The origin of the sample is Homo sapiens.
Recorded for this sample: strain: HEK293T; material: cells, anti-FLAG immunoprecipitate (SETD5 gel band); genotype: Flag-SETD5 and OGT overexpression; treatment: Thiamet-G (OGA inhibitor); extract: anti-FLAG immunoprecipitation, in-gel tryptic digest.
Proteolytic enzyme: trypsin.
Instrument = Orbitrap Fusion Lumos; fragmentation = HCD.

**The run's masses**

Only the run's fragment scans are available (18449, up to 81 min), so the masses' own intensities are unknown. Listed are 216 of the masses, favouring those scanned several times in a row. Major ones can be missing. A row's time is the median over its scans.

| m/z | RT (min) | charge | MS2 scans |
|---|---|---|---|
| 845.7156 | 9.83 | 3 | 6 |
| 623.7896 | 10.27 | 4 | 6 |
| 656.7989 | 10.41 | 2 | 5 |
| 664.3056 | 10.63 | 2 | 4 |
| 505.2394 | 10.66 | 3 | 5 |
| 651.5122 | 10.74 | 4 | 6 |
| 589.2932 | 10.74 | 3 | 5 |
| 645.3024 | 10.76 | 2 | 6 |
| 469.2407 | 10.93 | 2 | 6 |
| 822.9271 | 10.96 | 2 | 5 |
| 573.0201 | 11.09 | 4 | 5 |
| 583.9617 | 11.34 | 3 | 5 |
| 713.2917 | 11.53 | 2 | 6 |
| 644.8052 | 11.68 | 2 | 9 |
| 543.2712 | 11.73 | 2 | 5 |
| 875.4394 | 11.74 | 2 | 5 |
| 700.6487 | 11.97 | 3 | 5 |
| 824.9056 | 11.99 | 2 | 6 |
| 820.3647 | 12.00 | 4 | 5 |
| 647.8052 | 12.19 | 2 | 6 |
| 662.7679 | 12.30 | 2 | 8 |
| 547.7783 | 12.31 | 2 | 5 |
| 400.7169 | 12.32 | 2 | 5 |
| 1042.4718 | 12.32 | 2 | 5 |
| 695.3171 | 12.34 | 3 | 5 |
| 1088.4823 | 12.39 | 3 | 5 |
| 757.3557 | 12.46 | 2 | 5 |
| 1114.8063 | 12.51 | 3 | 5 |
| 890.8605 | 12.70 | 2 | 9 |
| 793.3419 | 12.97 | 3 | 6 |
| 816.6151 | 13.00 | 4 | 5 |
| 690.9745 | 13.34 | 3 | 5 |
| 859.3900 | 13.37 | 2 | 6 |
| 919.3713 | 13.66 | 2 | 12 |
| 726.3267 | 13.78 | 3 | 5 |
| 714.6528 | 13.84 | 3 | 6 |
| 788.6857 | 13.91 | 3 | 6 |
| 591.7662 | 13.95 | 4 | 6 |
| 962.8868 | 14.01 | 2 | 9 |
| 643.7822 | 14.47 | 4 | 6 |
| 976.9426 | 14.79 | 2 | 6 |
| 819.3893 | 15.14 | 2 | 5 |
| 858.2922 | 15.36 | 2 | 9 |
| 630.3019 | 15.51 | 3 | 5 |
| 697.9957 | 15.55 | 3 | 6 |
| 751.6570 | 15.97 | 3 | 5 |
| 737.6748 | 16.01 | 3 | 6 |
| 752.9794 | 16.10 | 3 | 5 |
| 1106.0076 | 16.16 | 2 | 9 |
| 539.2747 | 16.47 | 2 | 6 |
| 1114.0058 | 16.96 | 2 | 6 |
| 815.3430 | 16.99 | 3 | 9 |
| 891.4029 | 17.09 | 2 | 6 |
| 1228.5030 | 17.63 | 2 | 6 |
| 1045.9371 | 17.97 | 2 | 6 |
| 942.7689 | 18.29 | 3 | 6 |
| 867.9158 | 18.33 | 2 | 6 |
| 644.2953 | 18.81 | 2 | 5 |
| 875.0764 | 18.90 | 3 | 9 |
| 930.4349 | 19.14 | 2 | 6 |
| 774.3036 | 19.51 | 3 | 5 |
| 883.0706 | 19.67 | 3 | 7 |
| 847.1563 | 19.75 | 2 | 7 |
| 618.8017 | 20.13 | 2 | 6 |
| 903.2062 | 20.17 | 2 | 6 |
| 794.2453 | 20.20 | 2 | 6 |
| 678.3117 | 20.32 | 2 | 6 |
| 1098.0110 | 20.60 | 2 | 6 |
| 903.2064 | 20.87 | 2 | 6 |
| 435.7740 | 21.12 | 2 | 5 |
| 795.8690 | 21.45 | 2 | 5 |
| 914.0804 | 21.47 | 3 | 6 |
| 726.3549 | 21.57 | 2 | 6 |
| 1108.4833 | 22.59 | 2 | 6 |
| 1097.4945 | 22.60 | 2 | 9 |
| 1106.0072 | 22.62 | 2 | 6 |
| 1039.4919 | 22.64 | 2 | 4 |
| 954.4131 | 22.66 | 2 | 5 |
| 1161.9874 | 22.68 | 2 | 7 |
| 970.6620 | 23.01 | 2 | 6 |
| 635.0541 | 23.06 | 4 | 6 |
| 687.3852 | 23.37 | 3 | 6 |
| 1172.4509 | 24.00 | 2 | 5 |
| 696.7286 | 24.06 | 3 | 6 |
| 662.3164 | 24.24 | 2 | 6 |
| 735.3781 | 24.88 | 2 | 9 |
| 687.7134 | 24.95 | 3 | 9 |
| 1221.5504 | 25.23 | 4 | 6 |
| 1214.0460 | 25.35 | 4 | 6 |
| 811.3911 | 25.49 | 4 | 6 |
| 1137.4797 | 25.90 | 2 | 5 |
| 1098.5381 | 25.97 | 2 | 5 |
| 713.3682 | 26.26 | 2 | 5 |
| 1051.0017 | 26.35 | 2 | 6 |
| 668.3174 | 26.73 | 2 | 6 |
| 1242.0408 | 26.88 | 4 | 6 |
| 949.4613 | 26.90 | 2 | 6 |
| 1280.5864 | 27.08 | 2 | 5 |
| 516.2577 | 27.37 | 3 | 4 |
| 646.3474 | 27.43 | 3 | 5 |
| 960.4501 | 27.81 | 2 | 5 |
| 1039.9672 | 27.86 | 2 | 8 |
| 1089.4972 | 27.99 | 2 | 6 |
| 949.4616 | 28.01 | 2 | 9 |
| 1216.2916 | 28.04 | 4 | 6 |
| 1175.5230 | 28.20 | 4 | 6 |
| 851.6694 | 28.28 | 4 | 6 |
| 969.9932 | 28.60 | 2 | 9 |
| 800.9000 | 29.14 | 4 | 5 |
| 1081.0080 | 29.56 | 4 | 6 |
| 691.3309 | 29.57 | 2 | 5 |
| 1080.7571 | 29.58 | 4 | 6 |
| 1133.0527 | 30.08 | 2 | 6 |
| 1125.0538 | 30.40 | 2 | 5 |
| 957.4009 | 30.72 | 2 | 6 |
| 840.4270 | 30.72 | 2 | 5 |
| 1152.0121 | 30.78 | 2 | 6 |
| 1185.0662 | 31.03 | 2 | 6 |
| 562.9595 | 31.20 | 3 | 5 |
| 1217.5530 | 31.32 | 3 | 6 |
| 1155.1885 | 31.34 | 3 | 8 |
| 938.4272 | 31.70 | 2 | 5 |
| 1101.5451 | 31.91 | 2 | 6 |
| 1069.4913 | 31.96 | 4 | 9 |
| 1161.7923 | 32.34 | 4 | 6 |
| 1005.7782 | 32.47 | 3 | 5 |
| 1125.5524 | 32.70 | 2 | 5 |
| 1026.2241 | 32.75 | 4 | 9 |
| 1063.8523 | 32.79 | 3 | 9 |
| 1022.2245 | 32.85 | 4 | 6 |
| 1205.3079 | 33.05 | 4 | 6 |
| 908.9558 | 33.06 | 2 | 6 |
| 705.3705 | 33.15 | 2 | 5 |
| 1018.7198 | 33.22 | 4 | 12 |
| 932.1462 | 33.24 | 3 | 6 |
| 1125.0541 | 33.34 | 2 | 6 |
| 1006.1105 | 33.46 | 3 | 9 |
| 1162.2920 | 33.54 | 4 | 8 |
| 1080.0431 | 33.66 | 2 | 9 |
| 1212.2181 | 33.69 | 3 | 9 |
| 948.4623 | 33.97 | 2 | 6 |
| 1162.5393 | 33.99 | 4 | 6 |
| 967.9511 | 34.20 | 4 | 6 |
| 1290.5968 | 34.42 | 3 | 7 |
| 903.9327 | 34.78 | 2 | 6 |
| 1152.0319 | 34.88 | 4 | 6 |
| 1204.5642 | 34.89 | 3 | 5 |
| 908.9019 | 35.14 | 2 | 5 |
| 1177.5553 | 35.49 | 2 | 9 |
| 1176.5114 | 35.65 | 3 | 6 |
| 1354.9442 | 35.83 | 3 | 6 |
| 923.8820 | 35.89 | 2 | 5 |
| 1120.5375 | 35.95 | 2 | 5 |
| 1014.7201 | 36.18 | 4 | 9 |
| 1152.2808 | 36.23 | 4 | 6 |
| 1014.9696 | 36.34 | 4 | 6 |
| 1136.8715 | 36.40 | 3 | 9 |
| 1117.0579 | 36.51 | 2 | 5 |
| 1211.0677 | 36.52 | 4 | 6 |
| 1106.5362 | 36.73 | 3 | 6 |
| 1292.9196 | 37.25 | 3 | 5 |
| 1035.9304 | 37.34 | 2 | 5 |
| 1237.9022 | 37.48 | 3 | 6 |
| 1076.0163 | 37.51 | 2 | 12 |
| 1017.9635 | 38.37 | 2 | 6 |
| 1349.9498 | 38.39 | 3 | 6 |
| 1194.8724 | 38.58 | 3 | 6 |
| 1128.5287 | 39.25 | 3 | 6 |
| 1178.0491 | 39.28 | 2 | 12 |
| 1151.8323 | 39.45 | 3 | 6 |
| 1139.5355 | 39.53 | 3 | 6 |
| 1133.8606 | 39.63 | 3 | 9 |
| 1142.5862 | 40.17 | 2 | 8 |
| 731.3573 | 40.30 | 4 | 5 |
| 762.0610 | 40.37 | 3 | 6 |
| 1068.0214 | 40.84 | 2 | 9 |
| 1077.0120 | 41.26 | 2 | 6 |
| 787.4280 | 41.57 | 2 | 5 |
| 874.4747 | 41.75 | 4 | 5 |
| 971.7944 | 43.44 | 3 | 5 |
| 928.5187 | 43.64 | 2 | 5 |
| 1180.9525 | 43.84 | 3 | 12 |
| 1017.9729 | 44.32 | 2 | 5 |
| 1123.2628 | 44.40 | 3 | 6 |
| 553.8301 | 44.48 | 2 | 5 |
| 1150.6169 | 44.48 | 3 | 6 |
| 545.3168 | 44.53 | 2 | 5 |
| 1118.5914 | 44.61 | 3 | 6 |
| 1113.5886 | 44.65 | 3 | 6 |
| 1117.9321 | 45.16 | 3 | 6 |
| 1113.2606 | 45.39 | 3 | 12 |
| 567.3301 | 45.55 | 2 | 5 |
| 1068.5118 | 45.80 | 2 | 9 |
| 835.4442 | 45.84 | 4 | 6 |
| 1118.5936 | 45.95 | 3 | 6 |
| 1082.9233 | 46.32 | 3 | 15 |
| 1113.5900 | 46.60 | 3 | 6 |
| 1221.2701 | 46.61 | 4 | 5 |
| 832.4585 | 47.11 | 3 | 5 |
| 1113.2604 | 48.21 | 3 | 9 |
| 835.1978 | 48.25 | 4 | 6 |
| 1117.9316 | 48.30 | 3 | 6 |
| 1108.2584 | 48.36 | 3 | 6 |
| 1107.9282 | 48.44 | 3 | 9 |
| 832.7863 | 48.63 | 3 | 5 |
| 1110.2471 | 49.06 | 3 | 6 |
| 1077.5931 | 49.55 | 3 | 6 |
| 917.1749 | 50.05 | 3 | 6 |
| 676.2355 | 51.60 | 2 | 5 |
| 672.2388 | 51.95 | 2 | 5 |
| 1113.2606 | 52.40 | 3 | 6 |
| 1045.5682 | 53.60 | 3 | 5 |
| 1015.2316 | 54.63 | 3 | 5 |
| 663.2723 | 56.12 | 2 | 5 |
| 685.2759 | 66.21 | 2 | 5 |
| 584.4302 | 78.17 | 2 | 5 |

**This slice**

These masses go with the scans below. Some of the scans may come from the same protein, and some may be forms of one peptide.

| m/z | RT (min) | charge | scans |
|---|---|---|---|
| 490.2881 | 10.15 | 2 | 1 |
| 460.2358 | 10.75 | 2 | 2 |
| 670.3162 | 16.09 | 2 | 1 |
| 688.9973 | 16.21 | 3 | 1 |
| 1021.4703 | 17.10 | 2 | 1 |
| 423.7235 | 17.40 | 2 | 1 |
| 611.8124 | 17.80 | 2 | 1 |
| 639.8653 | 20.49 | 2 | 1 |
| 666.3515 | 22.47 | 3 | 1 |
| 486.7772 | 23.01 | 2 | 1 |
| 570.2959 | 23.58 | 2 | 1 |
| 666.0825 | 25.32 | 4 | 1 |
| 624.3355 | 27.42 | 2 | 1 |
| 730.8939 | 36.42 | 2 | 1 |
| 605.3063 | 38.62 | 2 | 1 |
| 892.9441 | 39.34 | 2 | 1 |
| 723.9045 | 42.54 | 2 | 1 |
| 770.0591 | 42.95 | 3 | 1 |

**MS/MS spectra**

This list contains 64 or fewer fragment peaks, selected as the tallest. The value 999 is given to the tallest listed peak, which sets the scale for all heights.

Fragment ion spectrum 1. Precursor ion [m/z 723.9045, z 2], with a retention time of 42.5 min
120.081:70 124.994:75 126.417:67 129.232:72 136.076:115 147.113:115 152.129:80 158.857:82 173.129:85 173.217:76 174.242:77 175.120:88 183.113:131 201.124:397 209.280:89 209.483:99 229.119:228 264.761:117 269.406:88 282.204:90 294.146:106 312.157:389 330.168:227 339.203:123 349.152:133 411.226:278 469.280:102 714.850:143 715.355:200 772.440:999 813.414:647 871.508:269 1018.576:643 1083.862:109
Peaks accounted for:
147.113 → y1
772.440 → y6
871.508 → y7
1018.576 → y8
229.119 → b2
330.168 → b3
312.157 → b3-H2O
411.226 → b4-H2O
201.124 → a2
120.081 → immonium F
First choice: EVTVFVPTWQLK
Confidence in the match: very high, 99%
From: Protein NYNRIN (NYNRIN, Q9P2P1)

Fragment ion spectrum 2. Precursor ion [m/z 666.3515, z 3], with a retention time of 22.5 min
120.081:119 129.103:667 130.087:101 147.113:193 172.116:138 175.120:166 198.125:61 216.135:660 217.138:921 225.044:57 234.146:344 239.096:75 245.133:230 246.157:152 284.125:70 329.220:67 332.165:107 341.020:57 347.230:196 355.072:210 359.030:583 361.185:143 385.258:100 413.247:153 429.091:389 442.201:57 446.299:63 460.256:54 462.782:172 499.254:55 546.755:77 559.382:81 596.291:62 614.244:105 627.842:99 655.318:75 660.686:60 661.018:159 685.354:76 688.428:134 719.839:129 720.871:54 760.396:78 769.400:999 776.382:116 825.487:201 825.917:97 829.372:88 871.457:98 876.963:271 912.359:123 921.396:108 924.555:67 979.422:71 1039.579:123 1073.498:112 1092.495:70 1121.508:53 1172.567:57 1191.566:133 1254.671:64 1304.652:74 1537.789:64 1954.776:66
Peaks accounted for:
147.113 → y1
234.146 → y2
347.230 → y3
446.299 → y4
559.382 → y5
688.428 → y6
825.487 → y7
413.247 → y7++
924.555 → y8
462.782 → y8++
1039.579 → y9
1254.671 → y11
627.842 → y11++
685.354 → y12++
720.871 → y13++
1537.789 → y14
769.400 → y14++
876.963 → y16++
245.133 → b2
332.165 → b3
460.256 → b4
1073.498 → b10
1172.567 → b11
655.318 → b12++
719.839 → b13++
776.382 → b14++
825.917 → b15++
129.103 → y1-H2O
130.087 → y1-NH3
216.135 → y2-H2O
329.220 → y3-H2O
760.396 → y14-H2O++
217.138 → a2
284.125 → int PAD
614.244 → int PADSQD
First choice: MISKPADSQDVHELVLSK
Confidence in the match: very high, 99%
From: Structural maintenance of chromosomes flexible hinge domain-containing protein 1 (SMCHD1, A6NHR9)

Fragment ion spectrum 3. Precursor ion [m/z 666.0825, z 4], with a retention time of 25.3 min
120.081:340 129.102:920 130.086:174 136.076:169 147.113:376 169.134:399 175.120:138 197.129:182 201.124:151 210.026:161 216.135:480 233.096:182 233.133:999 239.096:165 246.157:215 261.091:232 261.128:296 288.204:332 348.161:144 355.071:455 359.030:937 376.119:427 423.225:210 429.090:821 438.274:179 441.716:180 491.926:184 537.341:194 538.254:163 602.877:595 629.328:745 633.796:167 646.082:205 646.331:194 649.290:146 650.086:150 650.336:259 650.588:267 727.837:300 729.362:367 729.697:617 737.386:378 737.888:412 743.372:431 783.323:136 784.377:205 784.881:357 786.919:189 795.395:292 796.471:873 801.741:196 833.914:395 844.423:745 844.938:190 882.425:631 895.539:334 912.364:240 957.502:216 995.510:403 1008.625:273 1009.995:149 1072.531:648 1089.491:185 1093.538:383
Peaks accounted for:
147.113 → y1
423.225 → y3
538.254 → y4
795.395 → y6
882.425 → y7
441.716 → y7++
995.510 → y8
737.386 → y12++
491.926 → y12+++
786.919 → y13++
1093.538 → y19++
729.362 → y19+++
261.128 → b2
348.161 → b3
1089.491 → b10
727.837 → b13++
784.377 → b14++
833.914 → b15++
129.102 → y1-H2O
130.086 → y1-NH3
649.290 → y5-H2O
197.129 → b2-CH4SO
233.133 → a2
650.086 → precursor-CH4SO++++
120.081 → immonium F
650.336 → precursor-CH4SO++++ isotope
650.588 → precursor-CH4SO++++ 2nd isotope
729.697 → y19+++ isotope
737.888 → y12++ isotope
784.881 → b14++ isotope
First choice: M(ox)ISKPADSQDVHELVLSKEDFEK
Confidence in the match: very high, 99%
From: Structural maintenance of chromosomes flexible hinge domain-containing protein 1 (SMCHD1, A6NHR9)
Further peaks fit a co-eluting peptide: MEDLTNPEDIR [z=2] - y1 175.120, b2 261.091, y2 288.204, b3 376.119, y5 629.328, y6 743.372, y7 844.423, y8 957.502, y9 1072.531

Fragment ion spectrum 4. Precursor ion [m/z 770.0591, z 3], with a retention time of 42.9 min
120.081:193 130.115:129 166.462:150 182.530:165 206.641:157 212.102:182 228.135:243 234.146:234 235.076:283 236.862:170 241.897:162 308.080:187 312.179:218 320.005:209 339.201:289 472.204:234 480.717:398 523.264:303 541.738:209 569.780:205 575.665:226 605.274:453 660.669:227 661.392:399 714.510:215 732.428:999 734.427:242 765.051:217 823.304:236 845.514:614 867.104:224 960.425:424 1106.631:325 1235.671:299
Peaks accounted for:
234.146 → y2
661.392 → y6
732.428 → y7
845.514 → y8
1106.631 → y10
1235.671 → y11
235.076 → b2
605.274 → b5
960.425 → b9
480.717 → b9++
472.204 → b9-NH3++
212.102 → int PN
228.135 → int LN
120.081 → immonium F
First choice: M(ox)SNKQPNSGIENFLASLNISK
Confidence in the match: high, 90%
From: 5'-3' exoribonuclease 1 (XRN1, Q8IZH2)

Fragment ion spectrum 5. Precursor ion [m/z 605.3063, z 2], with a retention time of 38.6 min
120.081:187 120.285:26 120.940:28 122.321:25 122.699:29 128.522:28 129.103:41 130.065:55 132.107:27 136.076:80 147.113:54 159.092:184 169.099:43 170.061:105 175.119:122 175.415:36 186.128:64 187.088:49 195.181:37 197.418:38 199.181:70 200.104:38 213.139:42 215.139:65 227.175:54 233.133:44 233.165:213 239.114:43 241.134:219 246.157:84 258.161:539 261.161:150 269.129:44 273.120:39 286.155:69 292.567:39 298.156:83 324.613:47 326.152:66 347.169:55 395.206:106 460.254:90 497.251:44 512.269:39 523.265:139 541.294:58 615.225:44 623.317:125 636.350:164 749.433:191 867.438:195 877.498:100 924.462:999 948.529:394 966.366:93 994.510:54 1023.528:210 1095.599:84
Peaks accounted for:
175.119 → y1
347.169 → y3
460.254 → y4
623.317 → y5
867.438 → y7
924.462 → y8
1023.528 → y9
512.269 → y9++
286.155 → b2
273.120 → y2-NH3
258.161 → a2
120.081 → immonium F
136.076 → immonium Y
159.092 → immonium W
First choice: WVGPFYIGDR
Confidence in the match: very high, 99%
From: Protein NYNRIN (NYNRIN, Q9P2P1)

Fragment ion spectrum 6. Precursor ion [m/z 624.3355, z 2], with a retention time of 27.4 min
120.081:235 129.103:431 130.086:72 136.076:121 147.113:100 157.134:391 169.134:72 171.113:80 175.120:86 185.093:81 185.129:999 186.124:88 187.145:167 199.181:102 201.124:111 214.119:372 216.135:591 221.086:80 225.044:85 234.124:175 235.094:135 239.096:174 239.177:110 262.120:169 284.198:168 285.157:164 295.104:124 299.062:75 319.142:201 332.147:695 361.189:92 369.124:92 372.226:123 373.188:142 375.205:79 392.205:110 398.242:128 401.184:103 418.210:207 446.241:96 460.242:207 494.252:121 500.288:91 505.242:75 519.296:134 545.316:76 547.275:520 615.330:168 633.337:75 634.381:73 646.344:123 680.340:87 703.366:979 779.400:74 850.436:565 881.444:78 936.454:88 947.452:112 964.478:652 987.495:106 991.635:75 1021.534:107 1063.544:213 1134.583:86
Peaks accounted for:
235.094 → y2
332.147 → y3
460.242 → y4
547.275 → y5
646.344 → y6
703.366 → y7
850.436 → y8
964.478 → y9
1063.544 → y10
1134.583 → y11
185.129 → b2
284.198 → b3
398.242 → b4
545.316 → b5
947.452 → y9-NH3
157.134 → a2
615.330 → precursor-H2O++
171.113 → int AV
185.093 → int PS
186.124 → int VN-CO
214.119 → int VN
216.135 → int SK
234.124 → int NF-CO
262.120 → int NF
285.157 → int AVN
319.142 → int NFG
361.189 → int VNF
372.226 → int GVSK
418.210 → int VNFG
120.081 → immonium F
First choice: LAVNFGVSKPSE
Confidence in the match: very high, 99%
From: 5'-3' exoribonuclease 1 (XRN1, Q8IZH2)

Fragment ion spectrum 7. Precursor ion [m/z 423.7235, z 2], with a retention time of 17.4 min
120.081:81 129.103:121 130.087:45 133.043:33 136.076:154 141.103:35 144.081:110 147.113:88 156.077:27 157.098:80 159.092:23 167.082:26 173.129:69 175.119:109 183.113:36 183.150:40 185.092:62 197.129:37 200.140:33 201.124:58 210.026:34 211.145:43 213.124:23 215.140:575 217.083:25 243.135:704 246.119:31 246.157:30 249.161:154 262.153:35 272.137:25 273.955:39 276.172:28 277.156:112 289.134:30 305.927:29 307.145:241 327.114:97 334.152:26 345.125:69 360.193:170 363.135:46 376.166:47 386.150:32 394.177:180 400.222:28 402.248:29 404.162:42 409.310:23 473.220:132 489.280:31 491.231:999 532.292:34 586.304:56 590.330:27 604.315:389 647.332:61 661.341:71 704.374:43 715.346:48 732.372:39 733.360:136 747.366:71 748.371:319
Peaks accounted for:
147.113 → y1
307.145 → y2
394.177 → y3
491.231 → y4
246.119 → y4++
604.315 → y5
733.360 → y6
243.135 → b2
129.103 → y1-H2O
130.087 → y1-NH3
289.134 → y2-H2O
376.166 → y3-H2O
473.220 → y4-H2O
586.304 → y5-H2O
715.346 → y6-H2O
215.140 → a2
157.098 → int PS-CO
167.082 → int PS-H2O
183.150 → int IP-CO
185.092 → int PS
211.145 → int IP
327.114 → int PSC(cam)-H2O
345.125 → int PSC(cam)
133.043 → immonium C(cam)
First choice: IEIPSC(cam)K
Confidence in the match: very high, 99%
From: Structural maintenance of chromosomes flexible hinge domain-containing protein 1 (SMCHD1, A6NHR9)

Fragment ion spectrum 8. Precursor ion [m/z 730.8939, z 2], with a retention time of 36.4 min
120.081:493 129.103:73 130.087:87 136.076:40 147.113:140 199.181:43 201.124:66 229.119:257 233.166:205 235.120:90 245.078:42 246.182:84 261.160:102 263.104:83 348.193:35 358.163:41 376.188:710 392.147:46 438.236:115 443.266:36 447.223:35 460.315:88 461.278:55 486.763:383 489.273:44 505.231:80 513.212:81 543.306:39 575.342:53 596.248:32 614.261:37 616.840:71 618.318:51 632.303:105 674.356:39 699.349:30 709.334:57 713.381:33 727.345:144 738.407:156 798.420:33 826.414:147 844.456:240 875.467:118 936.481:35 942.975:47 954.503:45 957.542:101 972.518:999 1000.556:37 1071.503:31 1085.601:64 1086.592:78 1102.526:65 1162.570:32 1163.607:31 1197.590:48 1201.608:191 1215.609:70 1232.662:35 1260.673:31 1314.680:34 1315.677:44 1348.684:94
Peaks accounted for:
147.113 → y1
246.182 → y2
460.315 → y4
575.342 → y5
738.407 → y6
875.467 → y7
438.236 → y7++
972.518 → y8
486.763 → y8++
1085.601 → y9
543.306 → y9++
1232.662 → y10
616.840 → y10++
674.356 → y11++
229.119 → b2
376.188 → b3
489.273 → b4
1102.526 → b9
1215.609 → b10
1314.680 → b11
129.103 → y1-H2O
130.087 → y1-NH3
954.503 → y8-H2O
1197.590 → b10-H2O
201.124 → a2
348.193 → a3
461.278 → a4
233.166 → int FL-CO
235.120 → int PH
261.160 → int FL
263.104 → int DF
513.212 → int PHYD
614.261 → int PHYDT
727.345 → int PHYDTL
120.081 → immonium F
136.076 → immonium Y
1315.677 → b11 isotope
First choice: IDFLPHYDTLVK
Confidence in the match: very high, 99%
From: Structural maintenance of chromosomes flexible hinge domain-containing protein 1 (SMCHD1, A6NHR9)

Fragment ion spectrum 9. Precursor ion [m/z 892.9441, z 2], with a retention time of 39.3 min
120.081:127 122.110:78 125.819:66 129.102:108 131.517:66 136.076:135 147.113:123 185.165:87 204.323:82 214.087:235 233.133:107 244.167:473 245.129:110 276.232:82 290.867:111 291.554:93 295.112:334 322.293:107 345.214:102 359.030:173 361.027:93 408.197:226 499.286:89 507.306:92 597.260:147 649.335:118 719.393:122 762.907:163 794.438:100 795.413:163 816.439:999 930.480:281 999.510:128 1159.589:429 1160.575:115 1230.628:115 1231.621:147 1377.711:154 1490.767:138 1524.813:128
Peaks accounted for:
719.393 → y7
816.439 → y8
930.480 → y9
1159.589 → y11
1230.628 → y12
1490.767 → y14
295.112 → b2
408.197 → b3
120.081 → immonium F
136.076 → immonium Y
1231.621 → y12 isotope
First choice: FM(ox)LFATQNPPGLYGGR
Confidence in the match: high, 90%
From: Midasin (MDN1, Q9NU22)

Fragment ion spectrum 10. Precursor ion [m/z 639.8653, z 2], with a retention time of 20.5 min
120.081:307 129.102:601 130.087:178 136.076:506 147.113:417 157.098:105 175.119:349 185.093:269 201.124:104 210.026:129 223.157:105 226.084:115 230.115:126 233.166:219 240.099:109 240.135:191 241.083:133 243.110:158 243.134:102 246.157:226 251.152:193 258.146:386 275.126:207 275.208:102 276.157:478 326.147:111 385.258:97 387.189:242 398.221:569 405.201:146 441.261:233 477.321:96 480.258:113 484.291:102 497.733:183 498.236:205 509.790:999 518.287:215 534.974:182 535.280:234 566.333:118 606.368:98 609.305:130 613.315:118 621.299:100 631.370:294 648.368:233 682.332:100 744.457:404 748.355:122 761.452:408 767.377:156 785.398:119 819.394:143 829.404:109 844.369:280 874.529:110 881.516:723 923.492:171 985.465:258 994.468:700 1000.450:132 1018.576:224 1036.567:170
Peaks accounted for:
147.113 → y1
276.157 → y2
405.201 → y3
518.287 → y4
631.370 → y5
744.457 → y6
881.516 → y7
441.261 → y7++
1018.576 → y8
509.790 → y8++
566.333 → y9++
398.221 → b3
535.280 → b4
648.368 → b5
761.452 → b6
874.529 → b7
129.102 → y1-H2O
130.087 → y1-NH3
258.146 → y2-H2O
387.189 → y3-H2O
233.166 → a2
223.157 → int LH-CO
243.134 → int IE
251.152 → int LH
275.126 → int HH
477.321 → int HLII
120.081 → immonium F
First choice: FLHHLIIEEK
Confidence in the match: very high, 99%
From: Structural maintenance of chromosomes flexible hinge domain-containing protein 1 (SMCHD1, A6NHR9)

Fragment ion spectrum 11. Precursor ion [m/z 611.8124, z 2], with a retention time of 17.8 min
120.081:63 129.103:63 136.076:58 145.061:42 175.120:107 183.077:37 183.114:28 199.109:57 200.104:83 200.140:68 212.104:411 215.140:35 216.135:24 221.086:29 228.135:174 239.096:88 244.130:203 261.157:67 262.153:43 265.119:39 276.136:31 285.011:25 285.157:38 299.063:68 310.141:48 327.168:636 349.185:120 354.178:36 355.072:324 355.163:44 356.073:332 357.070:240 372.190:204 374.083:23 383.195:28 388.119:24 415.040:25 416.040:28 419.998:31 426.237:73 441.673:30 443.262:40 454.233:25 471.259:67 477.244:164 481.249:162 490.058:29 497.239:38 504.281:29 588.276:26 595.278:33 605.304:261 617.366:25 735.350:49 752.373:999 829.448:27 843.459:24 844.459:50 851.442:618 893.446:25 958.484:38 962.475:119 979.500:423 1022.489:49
Peaks accounted for:
175.120 → y1
262.153 → y2
349.185 → y3
477.244 → y4
605.304 → y5
752.373 → y6
851.442 → y7
979.500 → y8
145.061 → b2
244.130 → b3
372.190 → b4
471.259 → b5
588.276 → y5-NH3
735.350 → y6-NH3
962.475 → y8-NH3
481.249 → y8-H2O++
354.178 → b4-H2O
355.163 → b4-NH3
454.233 → b5-NH3
216.135 → a3
443.262 → a5
200.140 → int VQ-CO
228.135 → int VQ
276.136 → int FQ
285.157 → int GVQ
120.081 → immonium F
First choice: SGVQVFQQSSR
Confidence in the match: very high, 99%
From: 5'-3' exoribonuclease 1 (XRN1, Q8IZH2)

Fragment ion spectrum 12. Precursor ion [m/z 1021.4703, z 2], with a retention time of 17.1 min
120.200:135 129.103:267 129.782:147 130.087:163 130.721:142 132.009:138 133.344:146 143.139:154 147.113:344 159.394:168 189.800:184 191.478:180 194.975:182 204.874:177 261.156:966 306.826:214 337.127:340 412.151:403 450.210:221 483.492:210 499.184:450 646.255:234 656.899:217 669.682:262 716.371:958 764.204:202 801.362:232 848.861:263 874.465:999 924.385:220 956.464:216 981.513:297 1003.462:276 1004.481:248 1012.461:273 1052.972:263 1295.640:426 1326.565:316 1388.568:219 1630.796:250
Peaks accounted for:
147.113 → y1
261.156 → y2
412.151 → y3
499.184 → y4
646.255 → y5
1326.565 → y12
716.371 → b7
981.513 → b10
1295.640 → b13
1630.796 → b16
129.103 → y1-H2O
130.087 → y1-NH3
1012.461 → precursor-H2O++
First choice: LSTSGNRPPANAETFSC(triox)NK
Confidence in the match: low, 40%
From: Structural maintenance of chromosomes flexible hinge domain-containing protein 1 (SMCHD1, A6NHR9), if the peptide is right

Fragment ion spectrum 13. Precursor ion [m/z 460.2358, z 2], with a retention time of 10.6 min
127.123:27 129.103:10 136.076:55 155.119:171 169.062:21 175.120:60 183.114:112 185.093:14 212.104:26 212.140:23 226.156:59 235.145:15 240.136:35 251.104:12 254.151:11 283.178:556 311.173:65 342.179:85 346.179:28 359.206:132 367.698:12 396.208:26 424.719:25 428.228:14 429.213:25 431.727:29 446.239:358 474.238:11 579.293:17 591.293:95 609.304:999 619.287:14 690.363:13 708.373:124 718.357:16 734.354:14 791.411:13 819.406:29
Peaks accounted for:
175.120 → y1
359.206 → y3
446.239 → y4
609.304 → y5
311.173 → b3
474.238 → b4
342.179 → y3-NH3
428.228 → y4-H2O
429.213 → y4-NH3
591.293 → y5-H2O
283.178 → a3
185.093 → int SP
212.104 → int PN
251.104 → int YS
136.076 → immonium Y
First choice: VPNYSPSR
Confidence in the match: high, 90%
From: Histone-lysine N-methyltransferase 2B (KMT2B, Q9UMN6)

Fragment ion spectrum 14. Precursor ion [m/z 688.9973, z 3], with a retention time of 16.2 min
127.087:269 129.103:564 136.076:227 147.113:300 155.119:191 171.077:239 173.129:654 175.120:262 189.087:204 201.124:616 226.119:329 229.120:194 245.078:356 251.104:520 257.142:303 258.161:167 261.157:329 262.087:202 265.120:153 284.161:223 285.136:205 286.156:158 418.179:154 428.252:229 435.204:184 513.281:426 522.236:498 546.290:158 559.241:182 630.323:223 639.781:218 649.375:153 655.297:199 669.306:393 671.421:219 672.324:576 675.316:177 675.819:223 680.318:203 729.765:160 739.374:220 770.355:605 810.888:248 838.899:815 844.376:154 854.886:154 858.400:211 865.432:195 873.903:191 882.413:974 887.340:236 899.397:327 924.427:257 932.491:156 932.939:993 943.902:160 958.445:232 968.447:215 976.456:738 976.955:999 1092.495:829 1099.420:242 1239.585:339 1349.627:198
Peaks accounted for:
147.113 → y1
261.157 → y2
435.204 → y3
522.236 → y4
669.306 → y5
770.355 → y6
899.397 → y7
1349.627 → y12
675.316 → y12++
838.899 → y15++
882.413 → y16++
932.939 → y17++
976.456 → y18++
201.124 → b2
129.103 → y1-H2O
418.179 → y3-NH3
873.903 → y16-NH3++
924.427 → y17-NH3++
284.161 → b3-H2O
173.129 → a2
171.077 → int ST-H2O
189.087 → int ST
262.087 → int SC(pam)
675.819 → y12++ isotope
976.955 → y18++ isotope
First choice: LSTSGNRPPANAETFSC(pam)NK
Confidence in the match: high, 90%
From: Structural maintenance of chromosomes flexible hinge domain-containing protein 1 (SMCHD1, A6NHR9)

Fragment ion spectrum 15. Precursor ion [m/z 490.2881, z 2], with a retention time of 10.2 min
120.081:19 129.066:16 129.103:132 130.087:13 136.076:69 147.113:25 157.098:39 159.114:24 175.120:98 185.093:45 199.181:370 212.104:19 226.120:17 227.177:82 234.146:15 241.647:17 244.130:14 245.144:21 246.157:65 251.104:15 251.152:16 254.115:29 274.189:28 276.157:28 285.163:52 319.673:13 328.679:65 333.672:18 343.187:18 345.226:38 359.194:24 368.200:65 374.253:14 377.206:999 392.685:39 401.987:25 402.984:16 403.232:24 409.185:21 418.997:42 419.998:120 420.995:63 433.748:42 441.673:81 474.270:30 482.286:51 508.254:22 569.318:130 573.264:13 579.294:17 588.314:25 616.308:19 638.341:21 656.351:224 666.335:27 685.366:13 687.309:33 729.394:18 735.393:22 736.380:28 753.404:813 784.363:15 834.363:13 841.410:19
Peaks accounted for:
175.120 → y1
246.157 → y2
345.226 → y3
482.286 → y4
241.647 → y4++
569.318 → y5
285.163 → y5++
656.351 → y6
328.679 → y6++
753.404 → y7
377.206 → y7++
433.748 → y8++
227.177 → b2
403.232 → b8++
276.157 → y5-H2O++
638.341 → y6-H2O
319.673 → y6-H2O++
735.393 → y7-H2O
736.380 → y7-NH3
368.200 → y7-H2O++
199.181 → a2
157.098 → int PS-CO
185.093 → int PS
409.185 → int PSSH
508.254 → int PSSHV
579.294 → int PSSHVA
First choice: LLPSSHVAR
Confidence in the match: very high, 99%
From: Structural maintenance of chromosomes flexible hinge domain-containing protein 1 (SMCHD1, A6NHR9)

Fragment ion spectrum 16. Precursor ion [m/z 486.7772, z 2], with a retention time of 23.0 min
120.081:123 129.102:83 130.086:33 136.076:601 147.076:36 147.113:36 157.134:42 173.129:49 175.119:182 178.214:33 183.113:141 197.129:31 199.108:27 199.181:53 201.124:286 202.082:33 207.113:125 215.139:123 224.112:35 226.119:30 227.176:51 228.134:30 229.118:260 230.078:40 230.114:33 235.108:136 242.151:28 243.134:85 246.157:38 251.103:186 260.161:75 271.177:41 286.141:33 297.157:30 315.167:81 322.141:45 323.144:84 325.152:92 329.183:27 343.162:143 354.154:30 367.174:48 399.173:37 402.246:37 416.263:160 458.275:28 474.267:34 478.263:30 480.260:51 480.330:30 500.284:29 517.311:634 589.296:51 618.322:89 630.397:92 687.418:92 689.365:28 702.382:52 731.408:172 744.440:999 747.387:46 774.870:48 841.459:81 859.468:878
Peaks accounted for:
175.119 → y1
416.263 → y4
517.311 → y5
630.397 → y6
687.418 → y7
744.440 → y8
859.468 → y9
229.118 → b2
286.141 → b3
343.162 → b4
271.177 → y2-NH3
500.284 → y5-NH3
841.459 → y9-H2O
325.152 → b4-H2O
201.124 → a2
315.167 → a4
478.263 → precursor-NH3++
197.129 → int IT-H2O
215.139 → int IT
228.134 → int GGI
230.078 → int DGG
230.114 → int TGA
242.151 → int GAL
329.183 → int GGIT
First choice: IDGGITGALR
Confidence in the match: very high, 99%
From: Chromodomain-helicase-DNA-binding protein 3 (CHD3, Q12873)

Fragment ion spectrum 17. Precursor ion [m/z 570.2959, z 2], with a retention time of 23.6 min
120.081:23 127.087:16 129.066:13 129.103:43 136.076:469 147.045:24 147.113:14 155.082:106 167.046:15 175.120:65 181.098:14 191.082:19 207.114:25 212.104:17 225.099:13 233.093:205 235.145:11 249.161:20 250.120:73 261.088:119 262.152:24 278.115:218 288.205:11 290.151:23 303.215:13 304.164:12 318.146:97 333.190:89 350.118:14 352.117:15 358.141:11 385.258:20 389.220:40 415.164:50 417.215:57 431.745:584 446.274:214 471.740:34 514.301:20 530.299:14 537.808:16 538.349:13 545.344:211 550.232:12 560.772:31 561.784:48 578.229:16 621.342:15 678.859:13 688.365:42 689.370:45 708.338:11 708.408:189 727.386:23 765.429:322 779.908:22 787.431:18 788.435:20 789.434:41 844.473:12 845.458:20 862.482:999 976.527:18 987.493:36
Peaks accounted for:
175.120 → y1
262.152 → y2
333.190 → y3
446.274 → y4
545.344 → y5
708.408 → y6
765.429 → y7
862.482 → y8
431.745 → y8++
976.527 → y9
278.115 → b2
844.473 → y8-H2O
845.458 → y8-NH3
261.088 → b2-NH3
358.141 → b3-NH3
415.164 → b4-NH3
578.229 → b5-NH3
250.120 → a2
561.784 → precursor-NH3++
127.087 → int PG-CO
155.082 → int PG
212.104 → int NP
318.146 → int PGY
417.215 → int PGYV
530.299 → int PGYVL
136.076 → immonium Y
First choice: YNPGYVLASR
Confidence in the match: very high, 99%
From: 5'-3' exoribonuclease 1 (XRN1, Q8IZH2)

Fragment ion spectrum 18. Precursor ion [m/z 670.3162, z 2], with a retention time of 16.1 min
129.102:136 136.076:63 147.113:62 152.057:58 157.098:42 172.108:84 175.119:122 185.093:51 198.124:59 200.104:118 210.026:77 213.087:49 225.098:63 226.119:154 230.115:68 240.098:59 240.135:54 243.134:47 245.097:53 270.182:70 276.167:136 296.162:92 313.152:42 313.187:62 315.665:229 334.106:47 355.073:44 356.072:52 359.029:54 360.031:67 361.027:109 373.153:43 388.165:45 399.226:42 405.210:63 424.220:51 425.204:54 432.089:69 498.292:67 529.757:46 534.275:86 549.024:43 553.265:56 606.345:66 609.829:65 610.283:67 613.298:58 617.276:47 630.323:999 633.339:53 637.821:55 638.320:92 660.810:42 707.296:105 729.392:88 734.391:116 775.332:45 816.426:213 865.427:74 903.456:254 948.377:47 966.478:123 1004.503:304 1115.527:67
Peaks accounted for:
147.113 → y1
534.275 → y4
633.339 → y5
734.391 → y6
865.427 → y7
966.478 → y8
245.097 → b2
373.153 → b3
129.102 → y1-H2O
948.377 → b8-NH3
637.821 → precursor-CH4SO++
660.810 → precursor-H2O++
638.320 → precursor-CH4SO++ isotope
First choice: M(ox)PQTMTVC(cam)QVK at M+1
Confidence in the match: high, 85%
From: 5'-3' exoribonuclease 1 (XRN1, Q8IZH2)

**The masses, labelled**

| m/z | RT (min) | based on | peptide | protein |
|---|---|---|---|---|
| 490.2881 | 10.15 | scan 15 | LLPSSHVAR | SMCHD1 |
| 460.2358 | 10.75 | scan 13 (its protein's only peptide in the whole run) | VPNYSPSR | KMT2B (rests on one peptide) |
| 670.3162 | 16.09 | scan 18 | M(ox)PQTMTVC(cam)QVK at M+1 | XRN1 |
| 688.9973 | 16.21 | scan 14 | LSTSGNRPPANAETFSC(pam)NK | SMCHD1 |
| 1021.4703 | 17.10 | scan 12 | LSTSGNRPPANAETFSC(triox)NK (only a guess) | SMCHD1, if the peptide is right |
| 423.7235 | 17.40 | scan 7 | IEIPSC(cam)K | SMCHD1 |
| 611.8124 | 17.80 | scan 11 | SGVQVFQQSSR | XRN1 |
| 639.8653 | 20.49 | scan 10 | FLHHLIIEEK | SMCHD1 |
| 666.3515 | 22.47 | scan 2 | MISKPADSQDVHELVLSK | SMCHD1 |
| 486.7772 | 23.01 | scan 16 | IDGGITGALR | CHD3 |
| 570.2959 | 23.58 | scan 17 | YNPGYVLASR | XRN1 |
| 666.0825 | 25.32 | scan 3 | M(ox)ISKPADSQDVHELVLSKEDFEK | SMCHD1 |
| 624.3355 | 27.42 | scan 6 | LAVNFGVSKPSE | XRN1 |
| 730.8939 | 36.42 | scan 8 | IDFLPHYDTLVK | SMCHD1 |
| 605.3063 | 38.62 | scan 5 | WVGPFYIGDR | NYNRIN |
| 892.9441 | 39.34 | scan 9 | FM(ox)LFATQNPPGLYGGR | MDN1 |
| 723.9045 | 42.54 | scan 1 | EVTVFVPTWQLK | NYNRIN |
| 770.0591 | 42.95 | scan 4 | M(ox)SNKQPNSGIENFLASLNISK | XRN1 |

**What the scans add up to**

- Scans 1 and 5: 2 peptides of Protein NYNRIN (NYNRIN, Q9P2P1). These scans cover residues 831-842 and 1846-1855 of its 1898 residues.
- Scans 2, 3, 7, 8, 10, 14 and 15: 7 peptides of Structural maintenance of chromosomes flexible hinge domain-containing protein 1 (SMCHD1, A6NHR9). These scans cover residues 115-126, 252-274, 305-314, 1013-1019, 1030-1038 and 1417-1435 of its 2005 residues. Scan 12 may belong here too.
- Scans 4, 6, 11, 17 and 18: 5 peptides of 5'-3' exoribonuclease 1 (XRN1, Q8IZH2). These scans cover residues 674-684, 911-920, 1309-1329, 1465-1475 and 1695-1706 of its 1706 residues.